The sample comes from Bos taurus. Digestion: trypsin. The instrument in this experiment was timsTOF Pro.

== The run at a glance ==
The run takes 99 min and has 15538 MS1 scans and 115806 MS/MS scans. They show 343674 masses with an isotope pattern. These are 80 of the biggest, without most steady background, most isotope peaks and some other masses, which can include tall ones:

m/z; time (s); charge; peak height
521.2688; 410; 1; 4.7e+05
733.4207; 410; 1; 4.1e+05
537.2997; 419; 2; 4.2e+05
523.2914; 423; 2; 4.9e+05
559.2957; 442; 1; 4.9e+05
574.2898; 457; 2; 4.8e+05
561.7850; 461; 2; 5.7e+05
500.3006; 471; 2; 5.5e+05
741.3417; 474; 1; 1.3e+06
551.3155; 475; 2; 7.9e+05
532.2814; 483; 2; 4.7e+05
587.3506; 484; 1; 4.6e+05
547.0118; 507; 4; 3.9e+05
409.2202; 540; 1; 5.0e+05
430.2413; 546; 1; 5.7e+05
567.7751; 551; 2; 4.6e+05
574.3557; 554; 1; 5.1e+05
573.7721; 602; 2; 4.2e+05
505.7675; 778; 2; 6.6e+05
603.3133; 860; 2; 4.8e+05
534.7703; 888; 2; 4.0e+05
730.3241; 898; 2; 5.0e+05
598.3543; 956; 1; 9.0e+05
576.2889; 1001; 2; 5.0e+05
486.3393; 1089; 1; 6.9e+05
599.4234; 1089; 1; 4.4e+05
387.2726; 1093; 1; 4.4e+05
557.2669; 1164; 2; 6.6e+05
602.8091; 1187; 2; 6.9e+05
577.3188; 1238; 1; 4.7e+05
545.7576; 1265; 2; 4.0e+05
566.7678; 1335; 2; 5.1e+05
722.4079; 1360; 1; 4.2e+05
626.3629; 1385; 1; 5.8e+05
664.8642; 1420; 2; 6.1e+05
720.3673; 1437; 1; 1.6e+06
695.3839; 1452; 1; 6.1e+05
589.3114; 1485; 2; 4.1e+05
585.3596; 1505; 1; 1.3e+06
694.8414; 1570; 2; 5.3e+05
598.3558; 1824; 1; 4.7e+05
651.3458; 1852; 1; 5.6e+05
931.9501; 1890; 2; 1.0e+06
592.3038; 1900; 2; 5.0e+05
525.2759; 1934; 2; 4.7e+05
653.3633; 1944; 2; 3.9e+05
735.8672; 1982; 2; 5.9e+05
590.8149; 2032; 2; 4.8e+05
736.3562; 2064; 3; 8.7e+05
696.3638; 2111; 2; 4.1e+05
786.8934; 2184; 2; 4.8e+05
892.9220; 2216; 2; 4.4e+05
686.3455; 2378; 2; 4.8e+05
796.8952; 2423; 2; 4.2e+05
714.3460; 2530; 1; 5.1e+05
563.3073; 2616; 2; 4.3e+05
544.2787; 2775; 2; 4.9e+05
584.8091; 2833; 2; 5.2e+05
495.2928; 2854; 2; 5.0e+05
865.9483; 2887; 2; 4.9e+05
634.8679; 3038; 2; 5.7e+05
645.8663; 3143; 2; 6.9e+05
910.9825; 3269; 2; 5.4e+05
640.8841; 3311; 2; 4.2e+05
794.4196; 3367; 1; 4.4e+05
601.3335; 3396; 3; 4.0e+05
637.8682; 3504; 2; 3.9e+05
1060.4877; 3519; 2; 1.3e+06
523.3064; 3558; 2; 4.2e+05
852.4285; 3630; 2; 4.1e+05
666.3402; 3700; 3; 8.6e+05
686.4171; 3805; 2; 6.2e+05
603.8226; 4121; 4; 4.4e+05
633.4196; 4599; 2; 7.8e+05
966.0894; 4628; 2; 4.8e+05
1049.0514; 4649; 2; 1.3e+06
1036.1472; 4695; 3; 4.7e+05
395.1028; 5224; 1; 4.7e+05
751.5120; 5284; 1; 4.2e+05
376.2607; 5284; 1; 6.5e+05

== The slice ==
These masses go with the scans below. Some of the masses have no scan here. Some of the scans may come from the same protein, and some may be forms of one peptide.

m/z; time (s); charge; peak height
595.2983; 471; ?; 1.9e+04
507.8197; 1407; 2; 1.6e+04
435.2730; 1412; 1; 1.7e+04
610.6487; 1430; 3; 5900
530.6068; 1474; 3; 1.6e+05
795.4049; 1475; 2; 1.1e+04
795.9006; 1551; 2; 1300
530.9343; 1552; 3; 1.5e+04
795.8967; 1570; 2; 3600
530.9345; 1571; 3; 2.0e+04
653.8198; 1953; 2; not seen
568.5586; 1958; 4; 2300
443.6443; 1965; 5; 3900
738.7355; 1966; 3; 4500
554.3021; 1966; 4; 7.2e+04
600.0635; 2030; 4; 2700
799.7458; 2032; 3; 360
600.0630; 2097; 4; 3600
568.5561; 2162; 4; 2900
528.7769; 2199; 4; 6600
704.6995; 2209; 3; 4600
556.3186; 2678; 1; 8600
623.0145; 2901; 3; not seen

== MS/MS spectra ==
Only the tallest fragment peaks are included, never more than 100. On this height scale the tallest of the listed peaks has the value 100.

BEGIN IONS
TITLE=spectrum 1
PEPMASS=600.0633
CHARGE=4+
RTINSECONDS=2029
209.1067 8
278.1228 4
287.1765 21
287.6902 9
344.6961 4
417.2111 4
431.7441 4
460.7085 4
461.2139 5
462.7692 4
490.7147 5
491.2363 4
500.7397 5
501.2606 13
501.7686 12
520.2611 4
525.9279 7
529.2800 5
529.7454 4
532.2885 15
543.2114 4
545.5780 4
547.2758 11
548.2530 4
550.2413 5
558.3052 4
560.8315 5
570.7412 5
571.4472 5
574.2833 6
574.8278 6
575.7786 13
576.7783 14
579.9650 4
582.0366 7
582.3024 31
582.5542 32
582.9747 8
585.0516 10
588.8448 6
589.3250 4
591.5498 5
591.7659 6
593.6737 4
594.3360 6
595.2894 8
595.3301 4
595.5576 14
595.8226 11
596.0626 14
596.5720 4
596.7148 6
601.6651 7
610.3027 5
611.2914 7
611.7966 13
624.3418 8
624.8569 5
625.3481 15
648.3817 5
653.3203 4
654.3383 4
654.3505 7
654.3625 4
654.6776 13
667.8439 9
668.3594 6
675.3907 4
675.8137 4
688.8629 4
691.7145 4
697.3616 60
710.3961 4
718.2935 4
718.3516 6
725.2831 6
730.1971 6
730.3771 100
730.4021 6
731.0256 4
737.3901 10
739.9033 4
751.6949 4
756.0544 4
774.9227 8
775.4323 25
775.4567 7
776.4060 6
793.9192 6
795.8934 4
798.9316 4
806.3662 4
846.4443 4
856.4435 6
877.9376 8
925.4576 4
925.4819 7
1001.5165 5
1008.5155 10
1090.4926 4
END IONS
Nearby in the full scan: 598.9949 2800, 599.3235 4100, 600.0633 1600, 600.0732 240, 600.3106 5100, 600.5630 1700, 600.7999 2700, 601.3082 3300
Leading candidate: AHVETLRQQLAPYSDDLRQ[+0.9840]R - 95%
Source protein: Apolipoprotein A-I (APOA1, P15497)
Annotation: 209.11 is b2, 287.18 is y4++, 344.70 is y5++, 520.26 is b5-H2O, 532.29 is b9++, 575.78 is y9++, 582.30 is y19++++, 582.55 is y19++++ iso1, 582.97 is y14+++, 595.56 is precursor-H2O++++, 611.29 is y10++, 624.34 is b11++, 654.35 is y16+++, 667.84 is y11++, 697.36 is y17+++, 730.38 is y18+++, 795.89 is y13++, 846.44 is b15-H2O++

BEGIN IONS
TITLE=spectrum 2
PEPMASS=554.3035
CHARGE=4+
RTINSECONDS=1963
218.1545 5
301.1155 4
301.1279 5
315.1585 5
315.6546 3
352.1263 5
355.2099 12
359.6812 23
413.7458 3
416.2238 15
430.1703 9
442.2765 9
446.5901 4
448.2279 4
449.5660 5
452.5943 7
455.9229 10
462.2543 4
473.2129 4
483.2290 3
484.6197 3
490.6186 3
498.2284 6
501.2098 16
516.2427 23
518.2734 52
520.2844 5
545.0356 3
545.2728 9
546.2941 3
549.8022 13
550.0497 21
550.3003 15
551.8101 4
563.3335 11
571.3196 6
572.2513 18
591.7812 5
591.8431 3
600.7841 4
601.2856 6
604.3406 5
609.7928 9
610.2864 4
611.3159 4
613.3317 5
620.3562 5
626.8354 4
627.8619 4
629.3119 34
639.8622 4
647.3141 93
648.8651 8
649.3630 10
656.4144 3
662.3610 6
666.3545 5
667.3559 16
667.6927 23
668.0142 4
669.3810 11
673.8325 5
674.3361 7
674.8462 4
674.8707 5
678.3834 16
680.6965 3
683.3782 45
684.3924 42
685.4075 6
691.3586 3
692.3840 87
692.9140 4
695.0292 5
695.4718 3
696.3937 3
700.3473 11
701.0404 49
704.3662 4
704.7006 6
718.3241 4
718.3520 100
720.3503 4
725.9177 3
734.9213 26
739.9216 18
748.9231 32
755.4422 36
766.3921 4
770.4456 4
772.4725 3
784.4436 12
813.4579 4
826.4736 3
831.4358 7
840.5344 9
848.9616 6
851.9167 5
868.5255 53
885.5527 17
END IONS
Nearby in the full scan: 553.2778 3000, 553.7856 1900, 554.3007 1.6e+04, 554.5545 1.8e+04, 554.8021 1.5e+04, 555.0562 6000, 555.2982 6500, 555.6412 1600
Leading candidate: LTARLEALKEGGGSLAEYHAK - 99%
Source protein: Apolipoprotein A-I (APOA1, P15497)
Annotation: 301.12 is int. EGGG, 301.13 is int. YH, 315.16 is y5-H2O++, 355.21 is y3, 359.68 is y6++, 416.22 is y7++, 430.17 is int. EYH, 442.28 is b4, 449.57 is y13+++, 501.21 is int. AEYH, 518.27 is y4, 545.27 is y11++, 549.80 is precursor-H2O++++, 550.05 is precursor-NH3++++, 550.30 is precursor-NH3++++ iso1, 563.33 is b10++, 591.84 is b11++, 600.78 is y12-H2O++, 601.29 is y12-NH3++, 609.79 is y12++, 620.36 is b12++, 629.31 is y5-H2O, 639.86 is b13-H2O++, 647.31 is y5, 648.87 is b13++, 649.36 is b13++ iso1, 666.35 is b19+++, 667.36 is y19+++, 667.69 is y19+++ iso1, 673.83 is y13++, 674.34 is y13++ iso1, 683.38 is b14-H2O++, 684.39 is b6, 692.38 is b14++, 700.35 is y6-H2O, 701.04 is y20+++, 718.35 is y6, 739.92 is b15-H2O++, 748.92 is b15++, 755.44 is b7, 784.44 is b16++, 831.44 is y7, 840.53 is a8, 848.96 is b17++, 868.53 is b8

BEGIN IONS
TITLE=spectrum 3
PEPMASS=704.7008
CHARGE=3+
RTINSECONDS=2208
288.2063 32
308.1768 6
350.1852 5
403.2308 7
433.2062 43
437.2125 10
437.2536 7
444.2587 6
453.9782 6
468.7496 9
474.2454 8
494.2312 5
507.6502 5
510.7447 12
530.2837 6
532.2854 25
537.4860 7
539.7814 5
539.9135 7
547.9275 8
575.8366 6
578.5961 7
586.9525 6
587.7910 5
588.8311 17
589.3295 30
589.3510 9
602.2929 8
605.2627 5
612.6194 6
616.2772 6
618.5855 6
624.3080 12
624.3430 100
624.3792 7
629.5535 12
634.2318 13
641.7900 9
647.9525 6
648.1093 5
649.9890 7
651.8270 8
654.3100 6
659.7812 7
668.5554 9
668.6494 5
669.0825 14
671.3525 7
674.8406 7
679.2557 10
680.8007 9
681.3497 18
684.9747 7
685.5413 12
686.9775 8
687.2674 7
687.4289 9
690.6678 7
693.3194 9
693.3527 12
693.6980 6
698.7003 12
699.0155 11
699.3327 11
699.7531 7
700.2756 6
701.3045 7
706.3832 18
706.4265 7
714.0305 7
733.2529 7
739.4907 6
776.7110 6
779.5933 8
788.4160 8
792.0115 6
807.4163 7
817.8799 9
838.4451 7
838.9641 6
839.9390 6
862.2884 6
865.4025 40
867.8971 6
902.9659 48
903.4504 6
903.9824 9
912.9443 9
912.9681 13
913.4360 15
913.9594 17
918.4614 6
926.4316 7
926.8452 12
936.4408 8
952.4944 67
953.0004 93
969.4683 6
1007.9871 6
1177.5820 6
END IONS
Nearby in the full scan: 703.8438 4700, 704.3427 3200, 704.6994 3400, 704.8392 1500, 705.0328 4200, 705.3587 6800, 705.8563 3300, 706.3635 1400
Against scan 1, this peptide measures about 285.14 Da lighter. The peaks in common include scan 1's b9++ and b11++. Moved by the same mass, divided by the ion's charge: scan 1's y9++ to 433.21 (y7++ here).
Leading candidate: AHVETLRQQLAPYSDDLR - 99%
Source protein: Apolipoprotein A-I (APOA1, P15497)
Annotation: 288.21 is y2, 308.18 is b3, 403.23 is y3, 433.21 is y7++, 437.21 is b4, 532.29 is b9++, 588.83 is b10++, 624.34 is b11++, 698.70 is precursor-H2O+++, 699.02 is precursor-NH3+++, 838.45 is y14++, 865.40 is y7, 902.97 is y15++, 912.94 is b16++, 918.46 is b8-NH3, 936.44 is y8, 952.49 is y16++, 953.00 is y16++ iso1, 1177.58 is y10

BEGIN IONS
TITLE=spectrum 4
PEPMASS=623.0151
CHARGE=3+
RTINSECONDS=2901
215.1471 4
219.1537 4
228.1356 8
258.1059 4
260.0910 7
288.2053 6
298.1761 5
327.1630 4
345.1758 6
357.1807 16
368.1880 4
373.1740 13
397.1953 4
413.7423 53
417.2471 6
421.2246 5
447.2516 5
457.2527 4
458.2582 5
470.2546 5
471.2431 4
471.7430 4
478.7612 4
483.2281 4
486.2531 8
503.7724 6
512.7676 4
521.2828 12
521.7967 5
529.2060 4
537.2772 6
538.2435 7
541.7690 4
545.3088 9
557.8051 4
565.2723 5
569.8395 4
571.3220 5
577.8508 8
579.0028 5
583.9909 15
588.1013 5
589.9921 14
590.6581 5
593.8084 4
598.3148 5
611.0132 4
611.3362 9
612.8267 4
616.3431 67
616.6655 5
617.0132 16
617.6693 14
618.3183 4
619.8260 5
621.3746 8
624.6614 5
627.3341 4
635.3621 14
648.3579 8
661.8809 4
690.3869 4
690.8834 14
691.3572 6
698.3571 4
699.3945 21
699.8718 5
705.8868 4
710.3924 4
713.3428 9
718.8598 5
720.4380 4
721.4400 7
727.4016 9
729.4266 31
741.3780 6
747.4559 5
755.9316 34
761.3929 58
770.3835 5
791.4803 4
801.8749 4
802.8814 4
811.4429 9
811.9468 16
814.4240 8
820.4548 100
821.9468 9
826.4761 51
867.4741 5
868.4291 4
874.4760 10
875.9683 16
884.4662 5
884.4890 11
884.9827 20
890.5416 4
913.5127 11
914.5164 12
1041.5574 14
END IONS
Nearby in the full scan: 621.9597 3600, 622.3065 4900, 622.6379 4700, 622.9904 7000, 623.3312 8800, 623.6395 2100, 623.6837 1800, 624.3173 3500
Leading candidate: VQELQDKLSPLAQELR - 99%
Source protein: Apolipoprotein A-I (APOA1, P15497)
Annotation: 228.14 is b2, 288.21 is y2, 298.18 is int. LSP, 357.18 is b3, 413.74 is y7++, 417.25 is y3, 421.22 is b7++, 457.25 is y8++, 470.25 is b4, 512.77 is b9-NH3++, 521.28 is b9++, 545.31 is y4, 577.85 is y10++, 589.99 is y15+++, 598.31 is b5, 616.34 is y5, 617.01 is precursor-H2O+++, 635.36 is y11++, 661.88 is b12++, 690.39 is y12-H2O++, 690.88 is y12-NH3++, 699.39 is y12++, 713.34 is b6, 729.43 is y6, 755.93 is y13++, 811.44 is y14-H2O++, 811.95 is y14-NH3++, 820.45 is y14++, 826.48 is y7, 875.97 is y15-NH3++, 884.49 is y15++, 884.98 is y15++ iso1, 913.51 is y8, 914.52 is y8 iso1, 1041.56 is b9

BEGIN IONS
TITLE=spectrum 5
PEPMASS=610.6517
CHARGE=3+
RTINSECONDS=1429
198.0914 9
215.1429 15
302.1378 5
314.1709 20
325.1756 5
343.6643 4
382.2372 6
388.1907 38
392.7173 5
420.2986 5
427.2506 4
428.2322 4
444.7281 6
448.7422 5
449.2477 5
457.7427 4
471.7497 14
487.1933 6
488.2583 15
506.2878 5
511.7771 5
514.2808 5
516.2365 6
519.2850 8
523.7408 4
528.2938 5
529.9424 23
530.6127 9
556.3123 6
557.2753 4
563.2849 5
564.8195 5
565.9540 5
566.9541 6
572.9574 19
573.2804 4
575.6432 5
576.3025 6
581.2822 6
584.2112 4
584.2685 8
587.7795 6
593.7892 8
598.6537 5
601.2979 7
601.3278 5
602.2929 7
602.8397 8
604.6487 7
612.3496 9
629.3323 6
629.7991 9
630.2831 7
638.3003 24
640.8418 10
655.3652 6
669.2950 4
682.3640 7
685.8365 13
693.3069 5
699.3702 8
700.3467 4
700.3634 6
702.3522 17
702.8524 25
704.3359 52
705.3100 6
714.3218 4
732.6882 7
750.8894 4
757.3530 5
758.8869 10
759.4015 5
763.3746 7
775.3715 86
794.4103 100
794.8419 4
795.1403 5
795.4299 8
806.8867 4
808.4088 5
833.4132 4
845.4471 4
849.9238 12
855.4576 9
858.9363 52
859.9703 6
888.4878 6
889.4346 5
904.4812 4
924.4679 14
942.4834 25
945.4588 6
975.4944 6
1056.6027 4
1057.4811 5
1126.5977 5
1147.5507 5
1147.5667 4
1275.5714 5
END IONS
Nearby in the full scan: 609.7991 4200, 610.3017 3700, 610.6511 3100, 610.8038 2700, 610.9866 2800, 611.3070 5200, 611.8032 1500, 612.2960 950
Leading candidate: LEALKEGGGSLAEYH[+57.0215]AK - 60% or LEALKEGGGSLAE[+57.0215]YHAK - 10%
Source protein: Apolipoprotein A-I (APOA1, P15497), if the peptide is right
Annotation (top candidate): 215.14 is a2, 314.17 is b3, 343.66 is y5-H2O++, 388.19 is y6++, 427.25 is b4, 428.23 is b9++, 444.73 is y7++, 471.75 is b10++, 487.19 is int. EYH[+57.0215], 519.29 is b11-H2O++, 528.29 is b11++, 529.94 is y15+++, 572.96 is y16+++, 604.65 is precursor-H2O+++, 629.80 is y12-NH3++, 638.30 is y12++, 702.35 is y13++, 702.85 is y13++ iso1, 704.34 is y5, 757.35 is y6-H2O, 758.89 is y14++, 775.37 is y6, 794.41 is y15++, 806.89 is b15++, 833.41 is b16-H2O++, 849.92 is y16-H2O++, 855.46 is b9, 858.94 is y16++, 924.47 is b10-H2O, 942.48 is b10, 975.49 is y8, 1126.60 is b12, 1275.57 is y12

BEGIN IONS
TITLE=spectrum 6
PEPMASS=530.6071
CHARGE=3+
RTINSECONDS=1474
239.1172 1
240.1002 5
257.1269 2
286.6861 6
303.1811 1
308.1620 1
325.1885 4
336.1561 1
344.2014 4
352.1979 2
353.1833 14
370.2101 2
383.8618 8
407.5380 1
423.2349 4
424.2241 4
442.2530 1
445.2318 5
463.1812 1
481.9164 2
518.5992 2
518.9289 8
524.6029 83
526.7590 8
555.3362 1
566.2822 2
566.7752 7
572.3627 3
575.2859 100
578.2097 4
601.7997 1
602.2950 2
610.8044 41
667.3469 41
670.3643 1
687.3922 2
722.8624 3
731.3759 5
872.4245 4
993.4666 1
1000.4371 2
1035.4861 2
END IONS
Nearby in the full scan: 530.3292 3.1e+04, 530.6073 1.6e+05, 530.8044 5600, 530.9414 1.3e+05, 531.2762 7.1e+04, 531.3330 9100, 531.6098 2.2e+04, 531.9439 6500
Leading candidate: QQLAPYSDDLRQR - 99%
Source protein: Apolipoprotein A-I (APOA1, P15497)
Annotation: 239.12 is b2-H2O, 240.10 is b2-NH3, 257.13 is b2, 286.69 is y4++, 303.18 is y2, 344.20 is y5++, 352.20 is b3-H2O, 353.18 is b3-NH3, 370.21 is b3, 407.54 is y10+++, 423.23 is b4-H2O, 424.22 is b4-NH3, 442.25 is y3-NH3, 445.23 is y7++, 463.18 is int. PYSD, 524.60 is precursor-H2O+++, 526.76 is y8++, 555.34 is y4-NH3, 566.28 is y9-H2O++, 566.78 is y9-NH3++, 572.36 is y4, 575.29 is y9++, 578.21 is int. PYSDD, 601.80 is y10-H2O++, 602.30 is y10-NH3++, 610.80 is y10++, 667.35 is y11++, 670.36 is y5-NH3, 687.39 is y5, 722.86 is y12-NH3++, 731.38 is y12++, 872.42 is y7-NH3, 1000.44 is b9-H2O, 1035.49 is y8-NH3

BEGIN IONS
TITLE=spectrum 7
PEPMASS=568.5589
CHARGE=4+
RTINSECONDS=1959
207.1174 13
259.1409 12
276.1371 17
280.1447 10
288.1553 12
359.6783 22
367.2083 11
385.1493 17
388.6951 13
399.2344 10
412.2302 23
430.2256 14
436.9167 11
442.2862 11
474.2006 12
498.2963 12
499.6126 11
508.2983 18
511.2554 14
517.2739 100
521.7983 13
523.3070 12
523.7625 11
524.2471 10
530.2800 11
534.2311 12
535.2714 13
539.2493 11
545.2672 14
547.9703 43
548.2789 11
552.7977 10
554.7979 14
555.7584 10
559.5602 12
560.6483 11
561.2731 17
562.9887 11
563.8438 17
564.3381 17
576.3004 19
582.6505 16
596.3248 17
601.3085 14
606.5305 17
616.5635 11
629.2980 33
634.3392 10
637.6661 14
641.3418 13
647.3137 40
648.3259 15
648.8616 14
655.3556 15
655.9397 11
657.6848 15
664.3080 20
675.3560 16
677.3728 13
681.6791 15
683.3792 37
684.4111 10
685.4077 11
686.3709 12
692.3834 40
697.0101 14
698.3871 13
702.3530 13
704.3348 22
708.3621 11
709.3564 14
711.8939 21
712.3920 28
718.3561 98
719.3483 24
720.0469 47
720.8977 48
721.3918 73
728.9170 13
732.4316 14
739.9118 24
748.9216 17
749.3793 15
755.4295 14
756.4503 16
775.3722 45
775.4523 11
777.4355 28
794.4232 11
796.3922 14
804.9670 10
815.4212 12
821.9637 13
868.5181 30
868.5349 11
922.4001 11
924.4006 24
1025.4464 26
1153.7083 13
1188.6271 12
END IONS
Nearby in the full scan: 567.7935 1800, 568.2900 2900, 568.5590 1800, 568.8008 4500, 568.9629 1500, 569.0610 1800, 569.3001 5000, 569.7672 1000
Leading candidate: no peptide assigned

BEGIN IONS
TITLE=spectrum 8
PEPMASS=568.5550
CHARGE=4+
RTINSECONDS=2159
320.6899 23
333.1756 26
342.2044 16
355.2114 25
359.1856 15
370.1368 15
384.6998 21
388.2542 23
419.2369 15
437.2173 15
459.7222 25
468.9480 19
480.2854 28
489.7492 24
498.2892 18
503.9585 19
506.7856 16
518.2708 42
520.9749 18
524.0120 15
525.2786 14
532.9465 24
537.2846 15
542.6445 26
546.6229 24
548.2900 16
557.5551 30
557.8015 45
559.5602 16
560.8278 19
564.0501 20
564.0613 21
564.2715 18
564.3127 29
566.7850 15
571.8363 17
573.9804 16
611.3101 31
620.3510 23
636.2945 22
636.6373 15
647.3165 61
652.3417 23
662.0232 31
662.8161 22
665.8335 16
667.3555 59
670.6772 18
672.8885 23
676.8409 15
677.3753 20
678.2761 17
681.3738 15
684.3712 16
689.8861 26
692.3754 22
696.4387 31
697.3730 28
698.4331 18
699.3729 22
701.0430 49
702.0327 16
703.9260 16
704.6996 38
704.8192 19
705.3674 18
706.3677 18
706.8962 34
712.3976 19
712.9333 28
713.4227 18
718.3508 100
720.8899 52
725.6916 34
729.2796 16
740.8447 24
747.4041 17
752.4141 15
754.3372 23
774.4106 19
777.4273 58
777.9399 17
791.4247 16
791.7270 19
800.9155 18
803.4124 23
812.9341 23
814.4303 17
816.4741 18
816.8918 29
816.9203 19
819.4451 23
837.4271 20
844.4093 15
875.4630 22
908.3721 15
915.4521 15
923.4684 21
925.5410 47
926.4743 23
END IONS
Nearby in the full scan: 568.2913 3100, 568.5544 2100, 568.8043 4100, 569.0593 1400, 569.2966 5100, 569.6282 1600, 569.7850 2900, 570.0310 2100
Compared with scan 2, this peptide measures about 57.01 Da heavier. Shared peaks include scan 2's y3, y4, y5, y6, y19+++ and y20+++. Shifted by that mass, divided by the ion's charge: scan 2's b8 to 925.54, b11++ to 620.35, b13++ to 677.38, b14++ to 720.89, b15++ to 777.43.
Leading candidate: [+57.0215]-LTARLEALKEGGGSLAEYHAK - 65%
Source protein: Apolipoprotein A-I (APOA1, P15497), if the peptide is right
Annotation: 355.21 is y3, 518.27 is y4, 564.05 is precursor-H2O++++, 620.35 is b11++, 647.32 is y5, 667.36 is y19+++, 677.38 is b13++, 701.04 is y20+++, 718.35 is y6, 720.89 is b14++, 777.43 is b15++, 925.54 is b8

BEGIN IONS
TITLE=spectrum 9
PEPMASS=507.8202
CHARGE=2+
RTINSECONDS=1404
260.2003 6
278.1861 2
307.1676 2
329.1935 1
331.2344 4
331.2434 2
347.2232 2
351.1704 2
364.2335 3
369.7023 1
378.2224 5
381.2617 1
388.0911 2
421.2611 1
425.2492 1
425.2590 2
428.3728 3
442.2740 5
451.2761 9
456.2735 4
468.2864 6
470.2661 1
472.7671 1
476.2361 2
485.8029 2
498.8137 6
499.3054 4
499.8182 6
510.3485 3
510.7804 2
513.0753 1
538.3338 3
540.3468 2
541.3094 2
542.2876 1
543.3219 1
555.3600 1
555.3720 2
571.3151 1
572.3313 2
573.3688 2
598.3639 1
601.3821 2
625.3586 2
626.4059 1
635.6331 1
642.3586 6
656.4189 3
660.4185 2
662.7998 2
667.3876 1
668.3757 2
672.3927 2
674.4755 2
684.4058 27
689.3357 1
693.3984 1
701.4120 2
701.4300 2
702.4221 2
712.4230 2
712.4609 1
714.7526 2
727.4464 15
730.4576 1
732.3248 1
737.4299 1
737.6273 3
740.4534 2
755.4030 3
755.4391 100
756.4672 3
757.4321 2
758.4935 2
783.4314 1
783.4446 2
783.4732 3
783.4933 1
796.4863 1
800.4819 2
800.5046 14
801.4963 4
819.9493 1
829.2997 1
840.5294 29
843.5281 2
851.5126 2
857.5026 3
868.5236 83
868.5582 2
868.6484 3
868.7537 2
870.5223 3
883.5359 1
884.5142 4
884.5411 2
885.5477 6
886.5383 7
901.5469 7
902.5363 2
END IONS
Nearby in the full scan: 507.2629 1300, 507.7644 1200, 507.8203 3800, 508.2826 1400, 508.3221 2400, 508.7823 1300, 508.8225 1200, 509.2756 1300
Relative to scan 2, this peptide measures about 1199.56 Da lighter. The peaks in common include that scan's b4, b6, b7 and b8.
Leading candidate: LTARLEALK - 99%
Source protein: Apolipoprotein A-I (APOA1, P15497)
Annotation: 260.20 is y2, 278.19 is b5++, 329.19 is int. TAR, 331.23 is y3, 378.22 is b7++, 425.25 is b4-NH3, 442.27 is b4, 451.28 is y8++, 498.81 is precursor-H2O++, 499.31 is precursor-NH3++, 538.33 is b5-NH3, 555.36 is b5, 573.37 is y5, 667.39 is b6-NH3, 684.41 is b6, 712.42 is y6-NH3, 727.45 is a7, 737.43 is b7-H2O, 755.44 is b7, 783.47 is y7-NH3, 800.50 is y7, 840.53 is a8, 851.51 is b8-NH3, 868.52 is b8, 883.54 is y8-H2O, 884.51 is y8-NH3, 901.55 is y8

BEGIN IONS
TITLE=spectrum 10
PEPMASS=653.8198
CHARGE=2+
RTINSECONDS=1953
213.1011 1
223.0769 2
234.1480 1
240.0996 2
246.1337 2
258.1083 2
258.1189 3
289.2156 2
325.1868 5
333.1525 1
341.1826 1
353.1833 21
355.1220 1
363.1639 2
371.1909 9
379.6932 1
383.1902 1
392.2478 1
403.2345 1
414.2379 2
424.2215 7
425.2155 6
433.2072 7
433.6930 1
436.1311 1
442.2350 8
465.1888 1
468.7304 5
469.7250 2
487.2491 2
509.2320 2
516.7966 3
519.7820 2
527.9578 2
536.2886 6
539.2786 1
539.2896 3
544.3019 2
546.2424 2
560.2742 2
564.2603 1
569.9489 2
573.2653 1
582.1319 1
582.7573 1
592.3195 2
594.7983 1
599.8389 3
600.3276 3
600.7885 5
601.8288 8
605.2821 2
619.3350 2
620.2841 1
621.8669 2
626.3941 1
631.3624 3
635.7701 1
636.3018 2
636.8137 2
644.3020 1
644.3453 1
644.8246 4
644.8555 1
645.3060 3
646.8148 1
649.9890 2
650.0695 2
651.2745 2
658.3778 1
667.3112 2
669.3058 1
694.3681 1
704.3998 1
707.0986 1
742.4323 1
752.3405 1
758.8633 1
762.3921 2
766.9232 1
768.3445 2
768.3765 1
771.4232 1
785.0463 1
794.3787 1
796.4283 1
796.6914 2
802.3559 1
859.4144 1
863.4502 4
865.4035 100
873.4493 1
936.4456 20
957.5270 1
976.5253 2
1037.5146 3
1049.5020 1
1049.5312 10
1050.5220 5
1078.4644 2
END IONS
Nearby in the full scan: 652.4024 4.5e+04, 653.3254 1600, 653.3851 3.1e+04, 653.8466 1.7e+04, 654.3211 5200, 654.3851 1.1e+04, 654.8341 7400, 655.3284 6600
Against scan 3, this peptide measures about 805.46 Da lighter. The peaks in common include that scan's y3, y7, y7++ and y8.
Leading candidate: Q[+0.9840]QLAPYSDDLR - 85% or QQ[+0.9840]LAPYSDDLR - 10%
Source protein: Apolipoprotein A-I (APOA1, P15497)
Annotation (top candidate): 240.10 is b2-H2O, 258.11 is b2, 353.18 is b3-H2O, 371.19 is b3, 403.23 is y3, 414.24 is a4, 424.22 is b4-H2O, 433.21 is y7++, 442.24 is b4, 468.73 is y8++, 539.28 is b5, 605.28 is y5, 644.82 is precursor-H2O++, 645.31 is precursor-NH3++, 768.34 is y6, 865.40 is y7, 936.45 is y8, 1049.53 is y9

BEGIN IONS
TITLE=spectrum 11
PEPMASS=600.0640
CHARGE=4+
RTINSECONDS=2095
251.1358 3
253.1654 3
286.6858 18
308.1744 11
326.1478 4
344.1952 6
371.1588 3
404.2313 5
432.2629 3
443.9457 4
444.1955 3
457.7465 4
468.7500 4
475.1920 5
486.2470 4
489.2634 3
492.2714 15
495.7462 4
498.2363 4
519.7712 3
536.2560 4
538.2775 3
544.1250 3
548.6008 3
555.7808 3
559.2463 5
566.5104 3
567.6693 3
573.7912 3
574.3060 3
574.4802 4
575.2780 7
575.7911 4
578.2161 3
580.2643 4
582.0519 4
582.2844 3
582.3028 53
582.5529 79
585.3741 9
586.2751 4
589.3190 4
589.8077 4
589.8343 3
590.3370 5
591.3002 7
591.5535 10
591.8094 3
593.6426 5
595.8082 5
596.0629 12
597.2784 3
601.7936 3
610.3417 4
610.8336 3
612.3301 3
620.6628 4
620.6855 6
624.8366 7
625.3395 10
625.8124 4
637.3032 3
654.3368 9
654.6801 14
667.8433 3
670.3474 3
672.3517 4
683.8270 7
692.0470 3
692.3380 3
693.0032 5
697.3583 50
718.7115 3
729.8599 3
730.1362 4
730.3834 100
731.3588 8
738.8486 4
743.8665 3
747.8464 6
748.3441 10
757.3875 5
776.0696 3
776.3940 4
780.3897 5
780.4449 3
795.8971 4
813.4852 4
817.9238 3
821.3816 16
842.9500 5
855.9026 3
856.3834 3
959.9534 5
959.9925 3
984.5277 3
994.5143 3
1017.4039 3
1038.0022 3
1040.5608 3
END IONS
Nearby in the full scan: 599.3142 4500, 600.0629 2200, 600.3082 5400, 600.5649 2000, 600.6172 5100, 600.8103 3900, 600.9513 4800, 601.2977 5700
Same precursor as scan 1. A modification may sit on another residue here, which would move the fragments between the two sites. Recurring here: that scan's y13++, y16+++, y17+++, y18+++ and y19++++.
Leading candidate: AHVETLRQ[+0.9840]QLAPYSDDLRQR - 75% or AHVETLRQQ[+0.9840]LAPYSDDLRQR - 20%
Source protein: Apolipoprotein A-I (APOA1, P15497)
Annotation (top candidate): 286.69 is y4++, 308.17 is b3, 344.20 is y5++, 404.23 is b7++, 468.75 is b8++, 575.28 is y9++, 582.30 is y19++++, 582.55 is y19++++ iso1, 589.32 is b10++, 595.81 is precursor-NH3++++, 596.06 is precursor-NH3++++ iso1, 601.79 is y10-H2O++, 620.66 is y15+++, 624.84 is b11++, 625.34 is b11++ iso1, 654.34 is y16+++, 697.36 is y17+++, 730.38 is y18+++, 776.07 is y19+++, 795.90 is y13++

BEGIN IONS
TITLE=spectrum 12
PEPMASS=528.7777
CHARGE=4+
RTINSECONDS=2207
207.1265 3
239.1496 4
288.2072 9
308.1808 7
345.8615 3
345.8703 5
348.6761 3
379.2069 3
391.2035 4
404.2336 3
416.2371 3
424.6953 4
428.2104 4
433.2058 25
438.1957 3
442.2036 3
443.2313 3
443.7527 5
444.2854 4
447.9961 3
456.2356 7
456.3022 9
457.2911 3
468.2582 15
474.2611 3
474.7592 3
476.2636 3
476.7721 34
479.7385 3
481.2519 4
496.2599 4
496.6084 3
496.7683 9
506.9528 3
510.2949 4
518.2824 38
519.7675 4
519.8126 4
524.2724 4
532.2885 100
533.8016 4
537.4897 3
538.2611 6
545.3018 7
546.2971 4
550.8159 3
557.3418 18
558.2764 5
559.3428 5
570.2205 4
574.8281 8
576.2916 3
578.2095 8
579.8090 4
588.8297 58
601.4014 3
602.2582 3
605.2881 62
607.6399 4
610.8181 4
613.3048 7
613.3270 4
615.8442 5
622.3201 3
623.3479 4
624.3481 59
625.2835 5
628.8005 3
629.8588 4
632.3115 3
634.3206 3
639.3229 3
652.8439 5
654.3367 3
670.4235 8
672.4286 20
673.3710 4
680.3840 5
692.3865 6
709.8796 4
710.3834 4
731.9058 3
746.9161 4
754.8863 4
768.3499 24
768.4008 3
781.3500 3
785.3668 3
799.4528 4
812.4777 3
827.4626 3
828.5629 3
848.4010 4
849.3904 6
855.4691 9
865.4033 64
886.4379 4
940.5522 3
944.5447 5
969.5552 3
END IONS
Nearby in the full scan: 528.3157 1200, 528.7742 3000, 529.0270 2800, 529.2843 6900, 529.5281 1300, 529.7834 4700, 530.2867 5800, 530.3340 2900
The same neutral mass as scan 3, in a different charge state and at about the same time. Recurring here: that scan's b9++, b10++, b11++, y2, y7 and y7++.
Leading candidate: AHVETLRQQLAPYSDDLR - 99%
Source protein: Apolipoprotein A-I (APOA1, P15497)
Annotation: 288.21 is y2, 404.23 is b7++, 424.70 is y7-NH3++, 433.21 is y7++, 468.26 is b8++, 524.27 is precursor-H2O++++, 532.29 is b9++, 538.26 is b5, 578.21 is int. PYSDD, 588.83 is b10++, 605.29 is y5, 615.84 is b11-NH3++, 624.35 is b11++, 768.35 is y6, 865.40 is y7

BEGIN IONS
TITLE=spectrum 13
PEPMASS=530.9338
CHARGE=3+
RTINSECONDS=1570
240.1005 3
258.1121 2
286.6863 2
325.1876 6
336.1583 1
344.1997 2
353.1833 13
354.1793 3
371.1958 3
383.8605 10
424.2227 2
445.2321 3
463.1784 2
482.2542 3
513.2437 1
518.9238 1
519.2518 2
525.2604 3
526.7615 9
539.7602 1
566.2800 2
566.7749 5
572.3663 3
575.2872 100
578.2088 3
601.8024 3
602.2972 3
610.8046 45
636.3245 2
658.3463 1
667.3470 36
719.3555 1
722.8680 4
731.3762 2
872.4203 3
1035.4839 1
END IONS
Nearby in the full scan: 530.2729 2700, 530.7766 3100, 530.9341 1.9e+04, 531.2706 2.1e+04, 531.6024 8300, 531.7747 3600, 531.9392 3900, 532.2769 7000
Against scan 6, this peptide measures about 0.98 Da heavier. Recurring here: scan 6's y4++, y5++, y7++, y8++, y9++, y10++, y11++ and y12++. Moved by the same mass: scan 6's b2 to 258.11, b3 to 371.20.
Leading candidate: Q[+0.9840]QLAPYSDDLRQR - 95%
Source protein: Apolipoprotein A-I (APOA1, P15497)
Annotation: 240.10 is b2-H2O, 258.11 is b2, 286.69 is y4++, 344.20 is y5++, 353.18 is b3-H2O, 371.20 is b3, 424.22 is b4-H2O, 445.23 is y7++, 525.26 is precursor-NH3+++, 526.76 is y8++, 566.28 is y9-H2O++, 566.77 is y9-NH3++, 572.37 is y4, 575.29 is y9++, 578.21 is int. PYSDD, 601.80 is y10-H2O++, 602.30 is y10-NH3++, 610.80 is y10++, 658.35 is y11-H2O++, 667.35 is y11++, 722.87 is y12-NH3++, 731.38 is y12++, 872.42 is y7-NH3, 1035.48 is y8-NH3

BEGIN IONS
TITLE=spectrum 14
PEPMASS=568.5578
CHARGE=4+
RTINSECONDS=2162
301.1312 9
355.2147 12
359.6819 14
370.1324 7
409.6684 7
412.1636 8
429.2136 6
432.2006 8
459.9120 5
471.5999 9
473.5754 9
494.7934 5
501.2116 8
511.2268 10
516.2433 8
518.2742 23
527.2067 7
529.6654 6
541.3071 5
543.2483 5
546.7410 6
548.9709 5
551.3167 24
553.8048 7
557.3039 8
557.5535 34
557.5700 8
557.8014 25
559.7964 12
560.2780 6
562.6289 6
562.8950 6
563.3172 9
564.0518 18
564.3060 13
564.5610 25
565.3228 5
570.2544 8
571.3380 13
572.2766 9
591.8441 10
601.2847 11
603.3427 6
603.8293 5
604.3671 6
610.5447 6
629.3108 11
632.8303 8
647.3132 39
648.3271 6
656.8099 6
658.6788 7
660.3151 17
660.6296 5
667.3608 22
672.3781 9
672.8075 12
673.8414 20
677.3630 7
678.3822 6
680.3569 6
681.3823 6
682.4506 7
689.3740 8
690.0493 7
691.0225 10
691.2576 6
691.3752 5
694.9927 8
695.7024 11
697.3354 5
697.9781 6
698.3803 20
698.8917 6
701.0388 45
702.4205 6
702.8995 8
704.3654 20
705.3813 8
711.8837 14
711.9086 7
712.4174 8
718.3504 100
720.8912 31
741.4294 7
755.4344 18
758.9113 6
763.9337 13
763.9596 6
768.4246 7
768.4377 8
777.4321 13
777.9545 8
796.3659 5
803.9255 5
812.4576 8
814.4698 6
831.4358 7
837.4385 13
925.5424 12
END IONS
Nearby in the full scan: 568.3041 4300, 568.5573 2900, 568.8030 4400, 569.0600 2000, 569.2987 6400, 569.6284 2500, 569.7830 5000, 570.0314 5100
Compared with scan 2, the neutral mass is about 57.02 Da heavier. Shared peaks include scan 2's y4, y5, y6, y6++, y7, y13++, y19+++ and y20+++. Moved by the same mass, divided by the ion's charge: scan 2's b7 to 812.46, b8 to 925.54, b10++ to 591.84, b14++ to 720.89, b15++ to 777.43.
Leading candidate: [+57.0215]-LTARLEALKEGGGSLAEYHAK - 65%
Source protein: Apolipoprotein A-I (APOA1, P15497), if the peptide is right
Annotation: 355.21 is y3, 359.68 is y6++, 501.21 is int. AEYH, 518.27 is y4, 564.05 is precursor-H2O++++, 564.31 is precursor-NH3++++, 564.56 is precursor-NH3++++ iso1, 591.84 is b10++, 601.28 is y12-NH3++, 629.31 is y5-H2O, 647.31 is y5, 667.36 is y19+++, 673.84 is y13++, 701.04 is y20+++, 711.88 is b14-H2O++, 718.35 is y6, 720.89 is b14++, 741.43 is b6, 768.42 is b15-H2O++, 777.43 is b15++, 812.46 is b7, 831.44 is y7, 925.54 is b8

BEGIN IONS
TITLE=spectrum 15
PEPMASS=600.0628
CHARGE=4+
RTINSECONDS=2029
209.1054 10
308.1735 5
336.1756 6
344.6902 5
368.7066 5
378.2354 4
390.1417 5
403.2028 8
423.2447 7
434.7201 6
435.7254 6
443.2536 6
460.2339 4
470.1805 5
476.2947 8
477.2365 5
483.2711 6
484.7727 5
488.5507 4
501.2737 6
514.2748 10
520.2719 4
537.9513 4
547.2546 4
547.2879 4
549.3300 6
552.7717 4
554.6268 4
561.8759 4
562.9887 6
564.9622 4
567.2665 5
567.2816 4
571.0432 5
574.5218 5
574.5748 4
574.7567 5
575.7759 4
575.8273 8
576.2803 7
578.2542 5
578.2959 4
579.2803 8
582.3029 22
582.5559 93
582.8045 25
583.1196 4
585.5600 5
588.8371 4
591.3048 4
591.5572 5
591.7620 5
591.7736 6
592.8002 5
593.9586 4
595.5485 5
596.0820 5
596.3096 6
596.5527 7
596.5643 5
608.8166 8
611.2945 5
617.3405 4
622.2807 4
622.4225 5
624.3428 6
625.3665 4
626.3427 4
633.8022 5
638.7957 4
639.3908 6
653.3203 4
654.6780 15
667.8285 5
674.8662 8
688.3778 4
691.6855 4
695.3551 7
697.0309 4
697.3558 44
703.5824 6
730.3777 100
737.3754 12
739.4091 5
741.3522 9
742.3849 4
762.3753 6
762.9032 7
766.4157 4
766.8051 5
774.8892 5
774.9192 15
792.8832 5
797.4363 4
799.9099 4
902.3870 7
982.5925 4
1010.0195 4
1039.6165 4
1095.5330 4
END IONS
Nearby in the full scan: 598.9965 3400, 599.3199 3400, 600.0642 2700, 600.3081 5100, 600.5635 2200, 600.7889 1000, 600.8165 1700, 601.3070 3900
Leading candidate: AHVETLRQQLAPYSDDLRQ[+0.9840]R - 30%
Source protein: Apolipoprotein A-I (APOA1, P15497), if the peptide is right
Annotation: 209.11 is b2, 308.17 is b3, 336.18 is y5-NH3++, 344.69 is y5++, 567.27 is y9-NH3++, 575.78 is y9++, 582.30 is y19++++, 595.55 is precursor-H2O++++, 611.29 is y10++, 624.34 is b11++, 667.83 is y11++, 688.38 is y5, 697.36 is y17+++, 730.38 is y18+++

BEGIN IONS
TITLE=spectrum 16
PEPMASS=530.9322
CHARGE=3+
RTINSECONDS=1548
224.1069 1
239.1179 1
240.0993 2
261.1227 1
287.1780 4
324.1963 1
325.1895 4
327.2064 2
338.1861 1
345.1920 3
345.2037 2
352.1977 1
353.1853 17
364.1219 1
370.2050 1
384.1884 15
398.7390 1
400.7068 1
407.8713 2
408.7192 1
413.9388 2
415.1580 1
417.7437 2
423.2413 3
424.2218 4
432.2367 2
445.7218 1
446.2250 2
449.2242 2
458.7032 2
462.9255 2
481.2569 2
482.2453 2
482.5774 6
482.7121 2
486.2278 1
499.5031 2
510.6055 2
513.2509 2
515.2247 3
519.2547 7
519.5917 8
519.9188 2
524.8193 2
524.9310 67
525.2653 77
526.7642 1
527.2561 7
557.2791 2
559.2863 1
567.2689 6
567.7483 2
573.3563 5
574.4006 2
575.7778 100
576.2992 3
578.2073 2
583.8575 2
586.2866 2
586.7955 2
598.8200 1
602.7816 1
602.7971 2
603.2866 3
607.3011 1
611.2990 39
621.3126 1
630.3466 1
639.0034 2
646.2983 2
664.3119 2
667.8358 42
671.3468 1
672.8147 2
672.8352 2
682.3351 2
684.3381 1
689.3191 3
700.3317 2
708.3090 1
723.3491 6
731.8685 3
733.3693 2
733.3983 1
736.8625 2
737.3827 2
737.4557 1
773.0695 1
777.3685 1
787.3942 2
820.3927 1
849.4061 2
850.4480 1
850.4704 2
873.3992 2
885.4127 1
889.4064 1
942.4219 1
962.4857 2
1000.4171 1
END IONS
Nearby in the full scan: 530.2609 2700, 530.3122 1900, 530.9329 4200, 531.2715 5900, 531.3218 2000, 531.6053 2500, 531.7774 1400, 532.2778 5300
Against scan 6, this peptide measures about 0.98 Da heavier. Recurring here: that scan's b3. Shifted by that mass, divided by the ion's charge: that scan's y4++ to 287.18, y7++ to 445.72, y8++ to 527.26, y9++ to 575.78, y10++ to 611.30.
Leading candidate: QQLAPYSDDLRQ[+0.9840]R - 98%
Source protein: Apolipoprotein A-I (APOA1, P15497)
Annotation: 239.12 is b2-H2O, 240.10 is b2-NH3, 261.12 is int. PY, 287.18 is y4++, 352.20 is b3-H2O, 353.19 is b3-NH3, 370.21 is b3, 407.87 is y10+++, 423.24 is b4-H2O, 424.22 is b4-NH3, 445.72 is y7++, 524.93 is precursor-H2O+++, 525.27 is precursor-NH3+++, 527.26 is y8++, 567.27 is y9-NH3++, 573.36 is y4, 575.78 is y9++, 578.21 is int. PYSDD, 602.78 is y10-NH3++, 611.30 is y10++, 667.84 is y11++, 671.35 is y5-NH3, 684.34 is b6-NH3, 700.33 is b12-NH3++, 723.35 is y12-NH3++, 731.87 is y12++, 873.40 is y7-NH3, 885.41 is b8-H2O, 1000.42 is b9-H2O

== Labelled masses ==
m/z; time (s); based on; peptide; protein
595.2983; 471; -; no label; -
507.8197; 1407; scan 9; LTARLEALK; APOA1
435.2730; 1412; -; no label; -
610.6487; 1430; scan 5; LEALKEGGGSLAEYH[+57.0215]AK (uncertain); APOA1, if the peptide is right
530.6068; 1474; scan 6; QQLAPYSDDLRQR; APOA1
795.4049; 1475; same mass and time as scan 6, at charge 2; QQLAPYSDDLRQR; APOA1
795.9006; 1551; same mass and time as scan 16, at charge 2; QQLAPYSDDLRQ[+0.9840]R; APOA1
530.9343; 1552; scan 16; QQLAPYSDDLRQ[+0.9840]R; APOA1
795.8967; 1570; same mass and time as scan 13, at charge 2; Q[+0.9840]QLAPYSDDLRQR; APOA1
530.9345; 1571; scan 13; Q[+0.9840]QLAPYSDDLRQR; APOA1
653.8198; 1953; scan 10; Q[+0.9840]QLAPYSDDLR (site uncertain); APOA1
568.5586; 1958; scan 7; no label; -
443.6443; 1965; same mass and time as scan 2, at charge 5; LTARLEALKEGGGSLAEYHAK; APOA1
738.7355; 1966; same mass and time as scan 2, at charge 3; LTARLEALKEGGGSLAEYHAK; APOA1
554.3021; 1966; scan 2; LTARLEALKEGGGSLAEYHAK; APOA1
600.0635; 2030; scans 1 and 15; AHVETLRQQLAPYSDDLRQ[+0.9840]R; APOA1
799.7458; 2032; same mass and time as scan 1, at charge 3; AHVETLRQQLAPYSDDLRQ[+0.9840]R; APOA1
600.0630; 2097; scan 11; AHVETLRQ[+0.9840]QLAPYSDDLRQR (site uncertain); APOA1
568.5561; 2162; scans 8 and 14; [+57.0215]-LTARLEALKEGGGSLAEYHAK (uncertain); APOA1, if the peptide is right
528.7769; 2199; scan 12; AHVETLRQQLAPYSDDLR; APOA1
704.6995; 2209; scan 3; AHVETLRQQLAPYSDDLR; APOA1
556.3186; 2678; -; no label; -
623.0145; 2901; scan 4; VQELQDKLSPLAQELR; APOA1

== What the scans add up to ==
- Scans 1, 2, 3, 4, 6, 9, 10, 11, 12, 13 and 16: 7 peptides of Apolipoprotein A-I (APOA1, P15497). These scans cover residues 157-172 and 177-217 of its 265 residues. Scans 5, 8, 14 and 15 may belong here too.